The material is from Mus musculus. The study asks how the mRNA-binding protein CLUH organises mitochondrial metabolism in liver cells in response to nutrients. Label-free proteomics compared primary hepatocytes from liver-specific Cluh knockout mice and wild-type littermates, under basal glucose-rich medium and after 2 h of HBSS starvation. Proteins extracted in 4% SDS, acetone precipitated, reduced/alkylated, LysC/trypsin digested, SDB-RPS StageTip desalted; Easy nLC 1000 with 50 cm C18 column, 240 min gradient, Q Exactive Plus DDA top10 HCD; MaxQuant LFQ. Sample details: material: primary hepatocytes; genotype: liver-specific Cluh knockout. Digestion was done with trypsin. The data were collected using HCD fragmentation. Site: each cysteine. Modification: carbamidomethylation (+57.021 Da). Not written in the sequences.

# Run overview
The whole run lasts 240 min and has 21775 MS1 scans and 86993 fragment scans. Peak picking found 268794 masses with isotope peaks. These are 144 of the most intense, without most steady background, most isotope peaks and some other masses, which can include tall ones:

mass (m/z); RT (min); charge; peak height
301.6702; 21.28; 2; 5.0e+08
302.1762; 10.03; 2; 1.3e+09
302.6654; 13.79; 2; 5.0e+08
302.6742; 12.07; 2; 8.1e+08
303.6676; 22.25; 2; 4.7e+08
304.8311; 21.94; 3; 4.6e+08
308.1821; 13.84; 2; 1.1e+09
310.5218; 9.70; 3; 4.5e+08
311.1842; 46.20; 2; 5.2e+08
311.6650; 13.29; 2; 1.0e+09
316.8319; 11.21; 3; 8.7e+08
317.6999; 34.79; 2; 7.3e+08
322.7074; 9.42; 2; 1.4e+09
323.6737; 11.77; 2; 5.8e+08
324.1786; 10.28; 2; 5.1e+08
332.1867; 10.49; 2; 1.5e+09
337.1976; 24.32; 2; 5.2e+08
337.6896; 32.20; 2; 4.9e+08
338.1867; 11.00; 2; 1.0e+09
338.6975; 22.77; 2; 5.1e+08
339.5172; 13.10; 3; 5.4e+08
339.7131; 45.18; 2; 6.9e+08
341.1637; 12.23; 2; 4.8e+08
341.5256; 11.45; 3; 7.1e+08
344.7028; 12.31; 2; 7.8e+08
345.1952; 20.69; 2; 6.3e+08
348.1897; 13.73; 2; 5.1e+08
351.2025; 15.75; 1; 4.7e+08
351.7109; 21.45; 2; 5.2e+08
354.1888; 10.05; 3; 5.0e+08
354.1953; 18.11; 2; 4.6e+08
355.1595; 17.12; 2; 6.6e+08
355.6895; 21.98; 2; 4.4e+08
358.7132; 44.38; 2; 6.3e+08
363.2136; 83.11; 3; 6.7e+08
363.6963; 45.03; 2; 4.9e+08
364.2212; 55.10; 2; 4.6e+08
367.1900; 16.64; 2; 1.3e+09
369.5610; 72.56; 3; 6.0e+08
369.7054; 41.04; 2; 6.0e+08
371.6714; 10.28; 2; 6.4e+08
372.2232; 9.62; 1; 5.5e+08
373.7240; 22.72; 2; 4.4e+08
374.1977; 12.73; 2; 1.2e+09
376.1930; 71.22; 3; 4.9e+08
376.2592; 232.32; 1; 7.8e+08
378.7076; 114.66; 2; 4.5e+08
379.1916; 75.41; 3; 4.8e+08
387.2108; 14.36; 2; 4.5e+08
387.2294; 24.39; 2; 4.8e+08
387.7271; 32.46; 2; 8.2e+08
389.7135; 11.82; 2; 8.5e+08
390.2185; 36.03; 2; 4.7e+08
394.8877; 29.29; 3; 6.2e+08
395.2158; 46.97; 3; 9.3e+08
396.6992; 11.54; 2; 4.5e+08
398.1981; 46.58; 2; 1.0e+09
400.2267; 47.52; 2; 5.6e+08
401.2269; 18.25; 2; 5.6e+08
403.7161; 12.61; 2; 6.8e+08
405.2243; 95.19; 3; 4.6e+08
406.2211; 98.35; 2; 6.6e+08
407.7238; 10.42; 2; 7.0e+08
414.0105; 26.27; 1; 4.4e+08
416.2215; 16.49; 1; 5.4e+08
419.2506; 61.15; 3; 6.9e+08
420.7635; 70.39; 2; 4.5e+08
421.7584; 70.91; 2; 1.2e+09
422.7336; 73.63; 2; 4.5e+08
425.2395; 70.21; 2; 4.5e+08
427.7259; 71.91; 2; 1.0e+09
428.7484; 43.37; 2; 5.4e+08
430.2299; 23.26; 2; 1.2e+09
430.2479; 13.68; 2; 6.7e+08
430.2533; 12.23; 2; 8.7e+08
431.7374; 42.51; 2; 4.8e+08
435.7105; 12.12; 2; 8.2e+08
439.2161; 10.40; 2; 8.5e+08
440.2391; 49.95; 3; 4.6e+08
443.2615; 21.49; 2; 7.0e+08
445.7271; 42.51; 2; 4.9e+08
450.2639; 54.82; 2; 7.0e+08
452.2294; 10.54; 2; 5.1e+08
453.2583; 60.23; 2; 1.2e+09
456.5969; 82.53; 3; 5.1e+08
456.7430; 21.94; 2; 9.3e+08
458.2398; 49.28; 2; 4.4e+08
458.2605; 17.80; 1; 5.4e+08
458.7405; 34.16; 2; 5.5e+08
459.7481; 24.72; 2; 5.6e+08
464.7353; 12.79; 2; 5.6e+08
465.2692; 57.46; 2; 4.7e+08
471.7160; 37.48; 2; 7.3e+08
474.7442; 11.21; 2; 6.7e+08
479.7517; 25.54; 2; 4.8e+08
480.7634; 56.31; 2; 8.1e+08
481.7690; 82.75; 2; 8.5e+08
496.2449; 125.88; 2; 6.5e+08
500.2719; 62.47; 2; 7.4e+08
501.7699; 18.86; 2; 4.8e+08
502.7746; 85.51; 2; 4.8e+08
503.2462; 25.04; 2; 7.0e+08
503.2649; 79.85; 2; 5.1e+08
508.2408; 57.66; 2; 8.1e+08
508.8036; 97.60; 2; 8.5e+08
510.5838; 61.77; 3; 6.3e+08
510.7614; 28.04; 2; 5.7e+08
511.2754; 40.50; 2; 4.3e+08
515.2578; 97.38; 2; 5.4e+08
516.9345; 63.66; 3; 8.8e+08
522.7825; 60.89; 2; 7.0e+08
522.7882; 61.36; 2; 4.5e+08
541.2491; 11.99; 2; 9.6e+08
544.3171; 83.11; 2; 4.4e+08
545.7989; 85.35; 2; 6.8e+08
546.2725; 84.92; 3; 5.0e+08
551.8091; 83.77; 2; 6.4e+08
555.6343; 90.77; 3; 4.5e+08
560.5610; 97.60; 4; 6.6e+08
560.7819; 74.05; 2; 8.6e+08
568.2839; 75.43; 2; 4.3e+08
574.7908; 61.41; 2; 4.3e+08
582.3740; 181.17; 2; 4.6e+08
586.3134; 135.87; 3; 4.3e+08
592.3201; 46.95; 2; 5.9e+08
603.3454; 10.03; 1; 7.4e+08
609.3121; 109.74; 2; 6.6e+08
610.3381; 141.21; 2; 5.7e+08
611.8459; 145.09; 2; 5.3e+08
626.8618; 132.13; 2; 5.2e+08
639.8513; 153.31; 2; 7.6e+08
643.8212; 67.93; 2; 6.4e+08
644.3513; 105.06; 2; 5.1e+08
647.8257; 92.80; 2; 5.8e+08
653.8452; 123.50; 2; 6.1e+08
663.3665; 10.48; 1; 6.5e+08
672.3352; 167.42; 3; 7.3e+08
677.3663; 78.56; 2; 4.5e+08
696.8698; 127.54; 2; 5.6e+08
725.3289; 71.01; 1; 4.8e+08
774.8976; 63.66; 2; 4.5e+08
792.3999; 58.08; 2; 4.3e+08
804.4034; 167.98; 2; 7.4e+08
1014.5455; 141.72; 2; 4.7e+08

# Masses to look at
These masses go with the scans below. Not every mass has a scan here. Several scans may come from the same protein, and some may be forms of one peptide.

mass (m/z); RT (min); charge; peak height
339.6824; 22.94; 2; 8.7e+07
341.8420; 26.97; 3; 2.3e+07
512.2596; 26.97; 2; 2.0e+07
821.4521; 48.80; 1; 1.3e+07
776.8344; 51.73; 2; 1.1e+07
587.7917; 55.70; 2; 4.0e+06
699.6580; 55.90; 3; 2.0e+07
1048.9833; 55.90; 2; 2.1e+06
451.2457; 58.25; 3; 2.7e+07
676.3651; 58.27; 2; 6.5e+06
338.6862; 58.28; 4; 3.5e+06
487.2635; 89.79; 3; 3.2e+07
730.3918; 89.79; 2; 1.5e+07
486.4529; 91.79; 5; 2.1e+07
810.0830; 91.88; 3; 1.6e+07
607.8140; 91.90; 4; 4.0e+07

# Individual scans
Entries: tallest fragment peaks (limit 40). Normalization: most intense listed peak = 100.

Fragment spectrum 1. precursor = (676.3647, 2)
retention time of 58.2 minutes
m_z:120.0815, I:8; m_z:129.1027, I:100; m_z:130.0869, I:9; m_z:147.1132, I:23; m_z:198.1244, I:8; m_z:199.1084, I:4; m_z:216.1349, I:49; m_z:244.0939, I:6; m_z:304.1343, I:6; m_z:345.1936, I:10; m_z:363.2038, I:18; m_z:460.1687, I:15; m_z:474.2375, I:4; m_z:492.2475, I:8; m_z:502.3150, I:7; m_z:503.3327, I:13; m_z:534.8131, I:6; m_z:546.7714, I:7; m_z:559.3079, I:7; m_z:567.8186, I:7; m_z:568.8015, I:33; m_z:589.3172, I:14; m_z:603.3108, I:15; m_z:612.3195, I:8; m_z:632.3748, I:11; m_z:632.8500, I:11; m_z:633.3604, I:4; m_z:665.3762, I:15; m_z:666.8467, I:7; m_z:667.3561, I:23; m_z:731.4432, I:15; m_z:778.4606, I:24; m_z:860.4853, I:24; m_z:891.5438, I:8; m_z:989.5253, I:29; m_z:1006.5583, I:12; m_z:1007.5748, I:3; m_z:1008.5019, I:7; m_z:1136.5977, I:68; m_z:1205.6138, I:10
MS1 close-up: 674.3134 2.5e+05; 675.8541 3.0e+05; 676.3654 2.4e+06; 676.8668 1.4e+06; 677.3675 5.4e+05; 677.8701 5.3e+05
What each peak is:
147.1132  y1 +K
503.3327  y4 +RSL
632.3748  y5 +E
731.4432  y6 +V
860.4853  y7 +E
989.5253  y8 +E
1136.5977  y9 +F
568.8015  y9(2+)
632.8500  y10(2+) +K
216.1349  b2 +SK
363.2038  b3 +F
492.2475  b4 +E
546.7714  b9(2+)
1205.6138  b10 +L
603.3108  b10(2+)
129.1027  y1-H2O
130.0869  y1-NH3
198.1244  b2-H2O
199.1084  b2-NH3
345.1936  b3-H2O
474.2375  b4-H2O
667.3561  precursor-H2O(2+)
120.0815  imm F
Suggested sequence: SKFEEVERSLK
Confidence: 99%
From: Glucosidase 2 subunit beta (Prkcsh, O08795)

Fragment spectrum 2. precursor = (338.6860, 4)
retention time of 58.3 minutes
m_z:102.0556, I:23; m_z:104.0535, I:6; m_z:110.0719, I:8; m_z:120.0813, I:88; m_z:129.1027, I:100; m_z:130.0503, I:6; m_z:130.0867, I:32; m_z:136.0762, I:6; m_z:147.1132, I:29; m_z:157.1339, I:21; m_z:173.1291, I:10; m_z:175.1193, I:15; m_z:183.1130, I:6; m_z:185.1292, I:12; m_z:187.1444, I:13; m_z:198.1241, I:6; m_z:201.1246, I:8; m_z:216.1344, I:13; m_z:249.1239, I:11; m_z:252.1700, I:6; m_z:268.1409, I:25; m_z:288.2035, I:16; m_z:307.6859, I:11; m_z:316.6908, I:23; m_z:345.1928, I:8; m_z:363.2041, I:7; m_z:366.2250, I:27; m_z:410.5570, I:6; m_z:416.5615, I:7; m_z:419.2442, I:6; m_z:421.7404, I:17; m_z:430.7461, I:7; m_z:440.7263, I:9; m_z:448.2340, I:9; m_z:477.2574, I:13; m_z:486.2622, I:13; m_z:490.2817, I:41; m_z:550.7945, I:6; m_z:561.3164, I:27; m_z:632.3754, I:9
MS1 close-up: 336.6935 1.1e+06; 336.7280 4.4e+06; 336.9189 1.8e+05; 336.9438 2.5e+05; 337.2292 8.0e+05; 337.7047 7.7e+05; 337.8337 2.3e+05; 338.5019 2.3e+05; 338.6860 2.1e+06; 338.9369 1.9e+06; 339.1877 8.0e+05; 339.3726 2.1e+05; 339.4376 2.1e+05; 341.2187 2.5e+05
Same neutral mass as scan 1, in a different charge state and at about the same time. Recurring here: that scan's b2, b3, y1 and y5.
What each peak is:
147.1132  y1 +K
252.1700  y4(2+) +RSL
632.3754  y5 +E
316.6908  y5(2+)
366.2250  y6(2+) +V
430.7461  y7(2+) +E
216.1344  b2 +SK
363.2041  b3 +F
129.1027  y1-H2O
130.0867  y1-NH3
307.6859  y5-H2O(2+)
421.7404  y7-H2O(2+)
486.2622  y8-H2O(2+)
198.1241  b2-H2O
345.1928  b3-H2O
173.1291  internal-SL-CO
183.1130  internal-SL-H2O
201.1246  internal-SL
102.0556  imm E
120.0813  imm F
Suggested sequence: SKFEEVERSLK
Confidence: 99%
From: Glucosidase 2 subunit beta (Prkcsh, O08795)

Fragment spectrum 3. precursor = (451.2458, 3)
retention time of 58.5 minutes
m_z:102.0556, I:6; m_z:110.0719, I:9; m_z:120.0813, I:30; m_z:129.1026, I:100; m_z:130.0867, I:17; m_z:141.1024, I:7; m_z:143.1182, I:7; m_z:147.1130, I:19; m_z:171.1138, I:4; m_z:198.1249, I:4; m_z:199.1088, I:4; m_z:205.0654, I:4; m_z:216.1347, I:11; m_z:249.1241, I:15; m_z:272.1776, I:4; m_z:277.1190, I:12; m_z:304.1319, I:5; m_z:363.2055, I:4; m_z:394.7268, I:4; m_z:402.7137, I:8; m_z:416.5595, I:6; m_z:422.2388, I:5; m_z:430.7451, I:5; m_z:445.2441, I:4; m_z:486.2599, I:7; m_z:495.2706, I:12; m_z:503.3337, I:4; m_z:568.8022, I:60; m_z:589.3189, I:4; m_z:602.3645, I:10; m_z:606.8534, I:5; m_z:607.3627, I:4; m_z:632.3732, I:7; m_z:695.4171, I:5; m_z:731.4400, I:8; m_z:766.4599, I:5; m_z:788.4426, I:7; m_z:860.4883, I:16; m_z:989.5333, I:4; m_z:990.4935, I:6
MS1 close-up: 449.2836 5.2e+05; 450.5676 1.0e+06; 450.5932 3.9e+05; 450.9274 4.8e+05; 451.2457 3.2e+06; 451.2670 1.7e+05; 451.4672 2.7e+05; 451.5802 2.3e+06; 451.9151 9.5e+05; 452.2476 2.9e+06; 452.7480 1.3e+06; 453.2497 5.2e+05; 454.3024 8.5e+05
Same neutral mass as scan 2, at another charge and at about the same time. Recurring here: that scan's b2, b3, y1, y5 and y7(2+).
What each peak is:
147.1130  y1 +K
503.3337  y4 +RSL
632.3732  y5 +E
731.4400  y6 +V
860.4883  y7 +E
430.7451  y7(2+)
989.5333  y8 +E
495.2706  y8(2+)
568.8022  y9(2+) +F
216.1347  b2 +SK
363.2055  b3 +F
129.1026  y1-H2O
130.0867  y1-NH3
422.2388  y7-NH3(2+)
486.2599  y8-H2O(2+)
198.1249  b2-H2O
199.1088  b2-NH3
445.2441  precursor-H2O(3+)
249.1241  internal-FE-CO
277.1190  internal-FE
102.0556  imm E
120.0813  imm F
Suggested sequence: SKFEEVERSLK
Confidence: 99%
From: Glucosidase 2 subunit beta (Prkcsh, O08795)

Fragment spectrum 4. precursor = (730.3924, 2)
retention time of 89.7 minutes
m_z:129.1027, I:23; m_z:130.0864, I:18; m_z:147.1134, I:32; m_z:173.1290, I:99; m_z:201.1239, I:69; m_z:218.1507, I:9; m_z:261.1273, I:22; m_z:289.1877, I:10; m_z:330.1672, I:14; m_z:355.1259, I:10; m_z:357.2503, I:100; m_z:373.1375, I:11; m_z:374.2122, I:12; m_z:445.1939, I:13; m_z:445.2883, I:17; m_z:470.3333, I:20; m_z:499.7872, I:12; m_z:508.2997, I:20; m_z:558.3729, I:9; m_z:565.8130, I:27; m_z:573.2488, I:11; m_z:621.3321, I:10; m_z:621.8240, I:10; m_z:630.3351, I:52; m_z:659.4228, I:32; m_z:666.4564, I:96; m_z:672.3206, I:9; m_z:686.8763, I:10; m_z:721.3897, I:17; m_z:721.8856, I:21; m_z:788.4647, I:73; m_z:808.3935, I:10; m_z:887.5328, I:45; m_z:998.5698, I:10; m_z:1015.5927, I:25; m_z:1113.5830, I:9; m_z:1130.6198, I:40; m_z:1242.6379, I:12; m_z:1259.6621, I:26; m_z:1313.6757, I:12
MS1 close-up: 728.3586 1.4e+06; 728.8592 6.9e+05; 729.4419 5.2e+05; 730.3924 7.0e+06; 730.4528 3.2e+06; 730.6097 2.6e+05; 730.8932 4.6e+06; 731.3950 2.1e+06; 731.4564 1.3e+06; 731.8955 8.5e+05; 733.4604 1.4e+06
What each peak is:
147.1134  y1 +K
218.1507  y2 +A
289.1877  y3 +A
445.2883  y4 +R
558.3729  y5 +L
659.4228  y6 +T
788.4647  y7 +E
887.5328  y8 +V
1015.5927  y9 +Q
508.2997  y9(2+)
1130.6198  y10 +D
565.8130  y10(2+)
1259.6621  y11 +E
630.3351  y11(2+)
686.8763  y12(2+) +L
201.1239  b2 +SL
330.1672  b3 +E
445.1939  b4 +D
573.2488  b5 +Q
672.3206  b6 +V
1242.6379  b11
621.8240  b11(2+)
1313.6757  b12 +A
129.1027  y1-H2O
130.0864  y1-NH3
998.5698  y9-NH3
499.7872  y9-NH3(2+)
1113.5830  y10-NH3
621.3321  y11-H2O(2+)
173.1290  a2
721.3897  precursor-H2O(2+)
721.8856  precursor-NH3(2+)
355.1259  internal-EDQ-H2O
373.1375  internal-EDQ
Suggested sequence: SLEDQVETLRAAK
Confidence: 99%
From: Glucosidase 2 subunit beta (Prkcsh, O08795)

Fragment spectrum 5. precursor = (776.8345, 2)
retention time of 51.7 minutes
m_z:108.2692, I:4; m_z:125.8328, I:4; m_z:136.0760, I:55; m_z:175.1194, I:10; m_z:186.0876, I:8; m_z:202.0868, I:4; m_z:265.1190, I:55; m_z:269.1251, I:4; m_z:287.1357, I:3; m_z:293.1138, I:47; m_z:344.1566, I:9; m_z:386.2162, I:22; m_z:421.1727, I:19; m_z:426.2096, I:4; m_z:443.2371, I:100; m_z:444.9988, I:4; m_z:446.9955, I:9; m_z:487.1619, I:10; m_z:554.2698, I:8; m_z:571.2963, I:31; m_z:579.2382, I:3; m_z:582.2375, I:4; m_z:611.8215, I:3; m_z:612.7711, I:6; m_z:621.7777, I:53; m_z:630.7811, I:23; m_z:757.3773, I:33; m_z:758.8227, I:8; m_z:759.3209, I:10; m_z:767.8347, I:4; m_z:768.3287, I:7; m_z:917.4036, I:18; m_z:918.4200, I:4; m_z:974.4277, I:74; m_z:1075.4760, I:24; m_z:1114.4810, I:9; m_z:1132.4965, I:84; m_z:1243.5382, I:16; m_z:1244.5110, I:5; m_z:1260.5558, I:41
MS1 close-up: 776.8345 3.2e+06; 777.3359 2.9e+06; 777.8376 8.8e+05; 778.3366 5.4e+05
What each peak is:
175.1194  y1 +R
386.2162  y3 +PN
443.2371  y4 +G
571.2963  y5 +Q
757.3773  y6 +W
917.4036  y7 +C
974.4277  y8 +G
1075.4760  y9 +T
1132.4965  y10 +G
1260.5558  y11 +Q
630.7811  y11(2+)
293.1138  b2 +YE
421.1727  b3 +Q
579.2382  b5 +GT
426.2096  y4-NH3
554.2698  y5-NH3
1114.4810  y10-H2O
1243.5382  y11-NH3
621.7777  y11-H2O(2+)
265.1190  a2
767.8347  precursor-H2O(2+)
768.3287  precursor-NH3(2+)
186.0876  internal-QG
269.1251  internal-GPN
287.1357  internal-QGT
344.1566  internal-QGTG
136.0760  imm Y
Suggested sequence: YEQGTGCWQGPNR
Confidence: 99%
From: Glucosidase 2 subunit beta (Prkcsh, O08795)

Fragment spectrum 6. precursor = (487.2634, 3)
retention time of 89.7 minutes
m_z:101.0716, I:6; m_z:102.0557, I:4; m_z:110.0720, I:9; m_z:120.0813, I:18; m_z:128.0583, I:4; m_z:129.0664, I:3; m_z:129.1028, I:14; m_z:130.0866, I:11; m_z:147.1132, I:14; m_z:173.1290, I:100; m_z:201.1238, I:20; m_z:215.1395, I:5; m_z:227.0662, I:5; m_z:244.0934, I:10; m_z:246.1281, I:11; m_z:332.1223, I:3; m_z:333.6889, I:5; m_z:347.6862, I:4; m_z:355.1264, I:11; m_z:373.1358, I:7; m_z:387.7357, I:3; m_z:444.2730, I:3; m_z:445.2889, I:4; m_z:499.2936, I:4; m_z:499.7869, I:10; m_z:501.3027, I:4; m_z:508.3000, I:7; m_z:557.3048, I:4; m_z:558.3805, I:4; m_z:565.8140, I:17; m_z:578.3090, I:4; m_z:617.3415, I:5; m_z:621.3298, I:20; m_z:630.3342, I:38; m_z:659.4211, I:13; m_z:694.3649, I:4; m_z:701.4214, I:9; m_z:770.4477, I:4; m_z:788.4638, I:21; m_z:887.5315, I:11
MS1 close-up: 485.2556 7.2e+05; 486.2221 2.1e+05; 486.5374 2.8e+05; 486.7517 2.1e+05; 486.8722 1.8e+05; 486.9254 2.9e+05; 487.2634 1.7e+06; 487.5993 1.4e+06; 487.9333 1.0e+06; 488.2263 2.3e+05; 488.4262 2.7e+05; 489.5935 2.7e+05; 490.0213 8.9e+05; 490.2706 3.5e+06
The same neutral mass as scan 4, in a different charge state and at about the same time. The peaks in common include that scan's y1, y4, y6, y7, y8, y9(2+), y10(2+) and y11(2+).
What each peak is:
147.1132  y1 +K
445.2889  y4 +RAA
659.4211  y6 +TL
788.4638  y7 +E
887.5315  y8 +V
444.2730  y8(2+)
508.3000  y9(2+) +Q
565.8140  y10(2+) +D
630.3342  y11(2+) +E
201.1238  b2 +SL
129.1028  y1-H2O
130.0866  y1-NH3
770.4477  y7-H2O
499.2936  y9-H2O(2+)
499.7869  y9-NH3(2+)
557.3048  y10-NH3(2+)
621.3298  y11-H2O(2+)
173.1290  a2
215.1395  internal-TL
244.0934  internal-DQ
355.1264  internal-EDQ-H2O
373.1358  internal-EDQ
101.0716  imm Q
102.0557  imm E
Suggested sequence: SLEDQVETLRAAK
Confidence: 99%
From: Glucosidase 2 subunit beta (Prkcsh, O08795)

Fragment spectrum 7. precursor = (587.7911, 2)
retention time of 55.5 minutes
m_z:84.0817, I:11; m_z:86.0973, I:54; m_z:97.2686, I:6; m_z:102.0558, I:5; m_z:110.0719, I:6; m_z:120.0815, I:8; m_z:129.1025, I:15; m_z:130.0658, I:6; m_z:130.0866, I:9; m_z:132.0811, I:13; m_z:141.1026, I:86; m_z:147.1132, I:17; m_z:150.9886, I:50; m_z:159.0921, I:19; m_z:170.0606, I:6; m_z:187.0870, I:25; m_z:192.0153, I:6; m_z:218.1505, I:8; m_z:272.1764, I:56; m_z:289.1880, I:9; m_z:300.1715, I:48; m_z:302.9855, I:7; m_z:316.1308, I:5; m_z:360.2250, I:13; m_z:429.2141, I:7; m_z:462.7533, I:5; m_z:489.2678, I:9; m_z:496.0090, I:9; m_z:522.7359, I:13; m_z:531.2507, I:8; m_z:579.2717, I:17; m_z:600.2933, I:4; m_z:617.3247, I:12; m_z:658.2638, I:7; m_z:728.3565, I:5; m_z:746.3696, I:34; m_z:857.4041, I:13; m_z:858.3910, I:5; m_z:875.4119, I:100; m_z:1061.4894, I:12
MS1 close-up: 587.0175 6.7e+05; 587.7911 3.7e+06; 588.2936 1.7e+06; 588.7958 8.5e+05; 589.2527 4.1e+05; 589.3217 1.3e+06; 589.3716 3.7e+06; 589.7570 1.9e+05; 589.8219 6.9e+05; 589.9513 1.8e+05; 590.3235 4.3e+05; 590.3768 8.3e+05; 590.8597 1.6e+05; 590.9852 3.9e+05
What each peak is:
147.1132  y1 +K
218.1505  y2 +A
289.1880  y3 +A
360.2250  y4 +A
489.2678  y5 +Q[Deamidated]
617.3247  y6 +Q
746.3696  y7 +E
875.4119  y8 +E
1061.4894  y9 +W
531.2507  y9(2+)
300.1715  b2 +LW
429.2141  b3 +E
129.1025  y1-H2O
130.0866  y1-NH3
728.3565  y7-H2O
857.4041  y8-H2O
858.3910  y8-NH3
522.7359  y9-NH3(2+)
272.1764  a2
316.1308  internal-WE
84.0817  imm K-NH3
86.0973  imm L/I
102.0558  imm E
159.0921  imm W
Suggested sequence: LWEEQQ[Deamidated]AAAK
Confidence: 95%
From: Glucosidase 2 subunit beta (Prkcsh, O08795)

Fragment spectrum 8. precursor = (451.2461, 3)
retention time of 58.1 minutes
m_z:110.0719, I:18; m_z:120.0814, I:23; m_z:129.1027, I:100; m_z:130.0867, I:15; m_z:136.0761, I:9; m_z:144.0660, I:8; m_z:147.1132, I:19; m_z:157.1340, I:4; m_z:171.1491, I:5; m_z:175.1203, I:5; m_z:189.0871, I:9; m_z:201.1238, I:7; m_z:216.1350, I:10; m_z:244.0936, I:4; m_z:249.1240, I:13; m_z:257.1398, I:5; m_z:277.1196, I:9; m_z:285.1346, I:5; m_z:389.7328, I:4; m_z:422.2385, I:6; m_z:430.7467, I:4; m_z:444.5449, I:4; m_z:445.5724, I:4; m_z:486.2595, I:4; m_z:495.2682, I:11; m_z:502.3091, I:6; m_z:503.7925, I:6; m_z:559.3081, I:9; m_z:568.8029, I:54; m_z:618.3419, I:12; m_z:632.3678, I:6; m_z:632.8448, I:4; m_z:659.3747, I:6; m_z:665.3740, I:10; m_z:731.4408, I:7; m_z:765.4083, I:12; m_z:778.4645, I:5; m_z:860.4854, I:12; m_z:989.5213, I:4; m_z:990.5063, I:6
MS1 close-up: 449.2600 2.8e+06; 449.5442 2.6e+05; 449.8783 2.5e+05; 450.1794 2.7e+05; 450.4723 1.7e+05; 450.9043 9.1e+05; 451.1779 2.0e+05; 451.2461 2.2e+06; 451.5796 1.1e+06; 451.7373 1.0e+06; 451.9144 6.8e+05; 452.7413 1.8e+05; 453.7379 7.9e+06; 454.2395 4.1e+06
The same precursor as scan 3 and at about the same time. The peaks in common include scan 3's y1, y5, y6, y7, y7(2+), y8, y8(2+) and y9(2+).
What each peak is:
147.1132  y1 +K
632.3678  y5
731.4408  y6 +V
860.4854  y7 +E
430.7467  y7(2+)
989.5213  y8 +E
495.2682  y8(2+)
568.8029  y9(2+) +F
632.8448  y10(2+) +K
422.2385  y10(3+)
216.1350  b2 +SK
129.1027  y1-H2O
130.0867  y1-NH3
486.2595  y8-H2O(2+)
445.5724  precursor-NH3(3+)
120.0814  imm F
Suggested sequence: SKFEEVERSLK
Confidence: 99%
From: Glucosidase 2 subunit beta (Prkcsh, O08795)

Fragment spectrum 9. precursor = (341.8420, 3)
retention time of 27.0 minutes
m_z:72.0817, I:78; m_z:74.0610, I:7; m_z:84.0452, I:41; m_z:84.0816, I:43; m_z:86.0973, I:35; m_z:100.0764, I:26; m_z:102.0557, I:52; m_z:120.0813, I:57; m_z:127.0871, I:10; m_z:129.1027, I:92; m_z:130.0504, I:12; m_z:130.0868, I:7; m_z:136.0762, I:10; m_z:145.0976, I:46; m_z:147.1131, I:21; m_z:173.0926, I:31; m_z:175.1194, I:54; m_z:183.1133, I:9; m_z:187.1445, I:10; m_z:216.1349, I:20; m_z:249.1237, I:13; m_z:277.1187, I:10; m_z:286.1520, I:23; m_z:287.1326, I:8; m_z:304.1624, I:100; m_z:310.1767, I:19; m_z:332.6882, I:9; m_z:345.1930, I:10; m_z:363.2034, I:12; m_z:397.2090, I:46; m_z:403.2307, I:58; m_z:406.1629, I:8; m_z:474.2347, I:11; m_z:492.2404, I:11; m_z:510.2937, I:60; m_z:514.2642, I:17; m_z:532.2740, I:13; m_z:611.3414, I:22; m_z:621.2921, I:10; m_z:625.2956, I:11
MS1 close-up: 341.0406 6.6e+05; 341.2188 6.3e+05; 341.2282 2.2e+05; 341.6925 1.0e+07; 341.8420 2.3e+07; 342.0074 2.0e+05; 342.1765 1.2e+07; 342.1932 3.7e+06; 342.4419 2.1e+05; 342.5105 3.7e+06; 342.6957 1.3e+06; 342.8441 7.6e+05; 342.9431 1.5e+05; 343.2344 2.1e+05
Compared with scan 1, the neutral mass is about 328.21 Da lighter. Shared peaks include that scan's b2 and b3. Shifted by that mass: scan 1's y4 to 175.1194 (y1 here), y5 to 304.1624 (y2 here), y6 to 403.2307 (y3 here), y7 to 532.2740 (y4 here).
What each peak is:
175.1194  y1 +R
304.1624  y2 +E
403.2307  y3 +V
532.2740  y4 +E
216.1349  b2 +SK
363.2034  b3 +F
621.2921  b5 +EE
286.1520  y2-H2O
287.1326  y2-NH3
514.2642  y4-H2O
345.1930  b3-H2O
474.2347  b4-H2O
249.1237  internal-FE-CO
277.1187  internal-FE
406.1629  internal-FEE
72.0817  imm V
84.0452  imm E-H2O
84.0816  imm K-NH3
102.0557  imm E
120.0813  imm F
Suggested sequence: SKFEEVER
Confidence: 99%
From: Glucosidase 2 subunit beta (Prkcsh, O08795)

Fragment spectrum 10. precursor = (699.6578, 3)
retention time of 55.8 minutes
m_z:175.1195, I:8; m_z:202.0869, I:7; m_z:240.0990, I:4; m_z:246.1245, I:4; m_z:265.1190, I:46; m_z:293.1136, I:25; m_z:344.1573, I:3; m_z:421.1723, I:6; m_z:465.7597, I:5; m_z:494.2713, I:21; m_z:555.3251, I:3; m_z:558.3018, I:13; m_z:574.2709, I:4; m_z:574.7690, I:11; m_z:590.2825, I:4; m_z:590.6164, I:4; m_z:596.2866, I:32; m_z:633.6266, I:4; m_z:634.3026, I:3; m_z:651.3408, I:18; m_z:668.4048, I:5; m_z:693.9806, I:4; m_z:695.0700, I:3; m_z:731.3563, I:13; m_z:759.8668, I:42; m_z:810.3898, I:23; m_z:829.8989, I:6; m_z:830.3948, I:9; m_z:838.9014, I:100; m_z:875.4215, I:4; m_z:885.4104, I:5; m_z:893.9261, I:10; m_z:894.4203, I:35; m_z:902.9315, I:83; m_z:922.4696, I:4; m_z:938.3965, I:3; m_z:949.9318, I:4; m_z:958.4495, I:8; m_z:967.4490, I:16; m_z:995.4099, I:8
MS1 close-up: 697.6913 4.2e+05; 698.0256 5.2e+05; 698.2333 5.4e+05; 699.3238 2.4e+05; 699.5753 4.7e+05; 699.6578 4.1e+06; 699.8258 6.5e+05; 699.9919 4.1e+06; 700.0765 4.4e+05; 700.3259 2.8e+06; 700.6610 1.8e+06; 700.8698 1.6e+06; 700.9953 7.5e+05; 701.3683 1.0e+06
Relative to scan 5, this peptide measures about 544.30 Da heavier. Recurring here: that scan's b2, b3 and y1. Moved by the same mass, divided by the ion's charge: that scan's y11(2+) to 902.9315 (y16(2+) here).
What each peak is:
175.1195  y1 +R
465.7597  y8(2+)
494.2713  y9(2+) +G
558.3018  y10(2+) +Q
651.3408  y11(2+) +W
731.3563  y12(2+) +C
759.8668  y13(2+) +G
810.3898  y14(2+) +T
838.9014  y15(2+) +G
902.9315  y16(2+) +Q
967.4490  y17(2+) +E
293.1136  b2 +YE
421.1723  b3 +Q
829.8989  y15-H2O(2+)
830.3948  y15-NH3(2+)
893.9261  y16-H2O(2+)
894.4203  y16-NH3(2+)
958.4495  y17-H2O(2+)
265.1190  a2
693.9806  precursor-NH3(3+)
344.1573  internal-QGTG
Suggested sequence: YEQGTGCWQGPNRSTTVR
Confidence: 99%
From: Glucosidase 2 subunit beta (Prkcsh, O08795)

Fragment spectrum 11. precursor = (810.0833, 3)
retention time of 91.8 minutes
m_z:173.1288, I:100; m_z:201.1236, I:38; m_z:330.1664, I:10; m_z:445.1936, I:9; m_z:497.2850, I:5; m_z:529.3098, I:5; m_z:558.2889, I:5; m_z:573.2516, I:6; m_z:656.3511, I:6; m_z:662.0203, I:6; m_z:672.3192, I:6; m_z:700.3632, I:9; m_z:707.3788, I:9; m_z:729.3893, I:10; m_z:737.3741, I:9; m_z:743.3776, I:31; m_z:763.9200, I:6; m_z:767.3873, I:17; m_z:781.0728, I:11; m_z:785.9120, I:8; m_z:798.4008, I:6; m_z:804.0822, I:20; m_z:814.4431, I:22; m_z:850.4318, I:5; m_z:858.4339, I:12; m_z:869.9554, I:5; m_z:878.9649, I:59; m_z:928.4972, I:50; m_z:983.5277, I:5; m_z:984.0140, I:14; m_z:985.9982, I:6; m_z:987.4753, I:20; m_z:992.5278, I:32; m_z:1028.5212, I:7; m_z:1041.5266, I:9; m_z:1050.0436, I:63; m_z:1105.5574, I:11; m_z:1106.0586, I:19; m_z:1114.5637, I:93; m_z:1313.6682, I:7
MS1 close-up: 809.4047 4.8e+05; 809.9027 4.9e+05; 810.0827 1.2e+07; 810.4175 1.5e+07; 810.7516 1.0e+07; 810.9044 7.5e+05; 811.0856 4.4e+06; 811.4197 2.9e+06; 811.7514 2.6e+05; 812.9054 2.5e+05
Compared with scan 4, the neutral mass is about 968.46 Da heavier. Recurring here: scan 4's b2, b3, b4, b5, b6 and b12. Moved by the same mass, divided by the ion's charge: that scan's y9(2+) to 992.5278 (y17(2+) here), y10(2+) to 1050.0436 (y18(2+) here), y11(2+) to 1114.5637 (y19(2+) here).
What each peak is:
529.3098  y4
729.3893  y6 +AE
858.4339  y7 +E
987.4753  y8 +E
558.2889  y9(2+) +K
707.3788  y12(2+) +RAA
763.9200  y13(2+) +L
814.4431  y14(2+) +T
878.9649  y15(2+) +E
928.4972  y16(2+) +V
992.5278  y17(2+) +Q
1050.0436  y18(2+) +D
700.3632  y18(3+)
1114.5637  y19(2+) +E
743.3776  y19(3+)
781.0728  y20(3+) +L
201.1236  b2 +SL
330.1664  b3 +E
445.1936  b4 +D
573.2516  b5 +Q
672.3192  b6 +V
1313.6682  b12
785.9120  b14(2+) +KE
850.4318  b15(2+) +E
1028.5212  b18(2+) +AER
869.9554  y15-H2O(2+)
983.5277  y17-H2O(2+)
984.0140  y17-NH3(2+)
1041.5266  y18-NH3(2+)
1105.5574  y19-H2O(2+)
1106.0586  y19-NH3(2+)
173.1288  a2
804.0822  precursor-H2O(3+)
Suggested sequence: SLEDQVETLRAAKEEAERPEK
Confidence: 99%
From: Glucosidase 2 subunit beta (Prkcsh, O08795)

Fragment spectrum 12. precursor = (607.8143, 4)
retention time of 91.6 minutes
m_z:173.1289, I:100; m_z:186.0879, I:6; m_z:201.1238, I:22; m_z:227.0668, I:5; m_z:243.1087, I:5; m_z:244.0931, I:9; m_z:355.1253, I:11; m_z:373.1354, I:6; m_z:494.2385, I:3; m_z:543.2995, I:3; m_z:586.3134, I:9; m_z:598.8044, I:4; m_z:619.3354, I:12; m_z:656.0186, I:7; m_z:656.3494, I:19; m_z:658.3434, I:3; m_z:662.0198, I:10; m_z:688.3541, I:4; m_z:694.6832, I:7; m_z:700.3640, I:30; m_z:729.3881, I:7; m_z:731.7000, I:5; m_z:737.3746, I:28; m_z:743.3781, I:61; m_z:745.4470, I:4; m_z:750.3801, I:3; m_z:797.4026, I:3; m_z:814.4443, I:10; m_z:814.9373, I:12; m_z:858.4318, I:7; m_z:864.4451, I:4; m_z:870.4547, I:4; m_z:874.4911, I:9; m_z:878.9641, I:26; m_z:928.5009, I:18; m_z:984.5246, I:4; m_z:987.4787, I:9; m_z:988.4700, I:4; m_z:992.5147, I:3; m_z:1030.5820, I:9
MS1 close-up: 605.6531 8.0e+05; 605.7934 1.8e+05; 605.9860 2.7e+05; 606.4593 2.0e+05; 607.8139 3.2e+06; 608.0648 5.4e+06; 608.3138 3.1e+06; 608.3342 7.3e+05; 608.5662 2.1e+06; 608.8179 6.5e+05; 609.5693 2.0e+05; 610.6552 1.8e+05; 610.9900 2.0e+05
Same neutral mass as scan 11, at another charge and at about the same time. Recurring here: scan 11's y6, y7, y8, y14(2+), y15(2+), y16(2+), y18(3+) and y19(3+).
What each peak is:
729.3881  y6
858.4318  y7 +E
987.4787  y8 +E
494.2385  y8(2+)
814.4443  y14(2+)
543.2995  y14(3+)
878.9641  y15(2+) +E
586.3134  y15(3+)
928.5009  y16(2+) +V
619.3354  y16(3+)
662.0198  y17(3+) +Q
700.3640  y18(3+) +D
743.3781  y19(3+) +E
201.1238  b2 +SL
870.4547  y15-NH3(2+)
173.1289  a2
244.0931  internal-DQ
355.1253  internal-EDQ-H2O
373.1354  internal-EDQ
Suggested sequence: SLEDQVETLRAAKEEAERPEK
Confidence: 99%
From: Glucosidase 2 subunit beta (Prkcsh, O08795)
Likely interfering peptide: NAGVEGSLIVEK (2+, m/z 608.33): b2 186.0879, b3 243.1087, y7 745.4470, y8 874.4911, y10 1030.5820

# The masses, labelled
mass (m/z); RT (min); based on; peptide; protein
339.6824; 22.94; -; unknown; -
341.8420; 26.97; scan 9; SKFEEVER; Prkcsh
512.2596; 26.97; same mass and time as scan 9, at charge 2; SKFEEVER; Prkcsh
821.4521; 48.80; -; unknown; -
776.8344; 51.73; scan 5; YEQGTGCWQGPNR; Prkcsh
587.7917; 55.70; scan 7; LWEEQQ[Deamidated]AAAK; Prkcsh
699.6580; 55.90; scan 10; YEQGTGCWQGPNRSTTVR; Prkcsh
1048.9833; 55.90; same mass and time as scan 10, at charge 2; YEQGTGCWQGPNRSTTVR; Prkcsh
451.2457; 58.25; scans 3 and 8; SKFEEVERSLK; Prkcsh
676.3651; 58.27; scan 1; SKFEEVERSLK; Prkcsh
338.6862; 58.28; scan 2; SKFEEVERSLK; Prkcsh
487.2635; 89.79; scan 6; SLEDQVETLRAAK; Prkcsh
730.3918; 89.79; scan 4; SLEDQVETLRAAK; Prkcsh
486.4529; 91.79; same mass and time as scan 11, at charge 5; SLEDQVETLRAAKEEAERPEK; Prkcsh
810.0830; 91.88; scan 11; SLEDQVETLRAAKEEAERPEK; Prkcsh
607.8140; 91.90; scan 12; SLEDQVETLRAAKEEAERPEK; Prkcsh

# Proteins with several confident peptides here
- Scans 1, 2, 3, 4, 5, 6, 7, 8, 9, 10, 11 and 12: 7 peptides of Glucosidase 2 subunit beta (Prkcsh, O08795). These scans cover residues 168-188, 197-206, 368-378 and 458-475 of its 521 residues.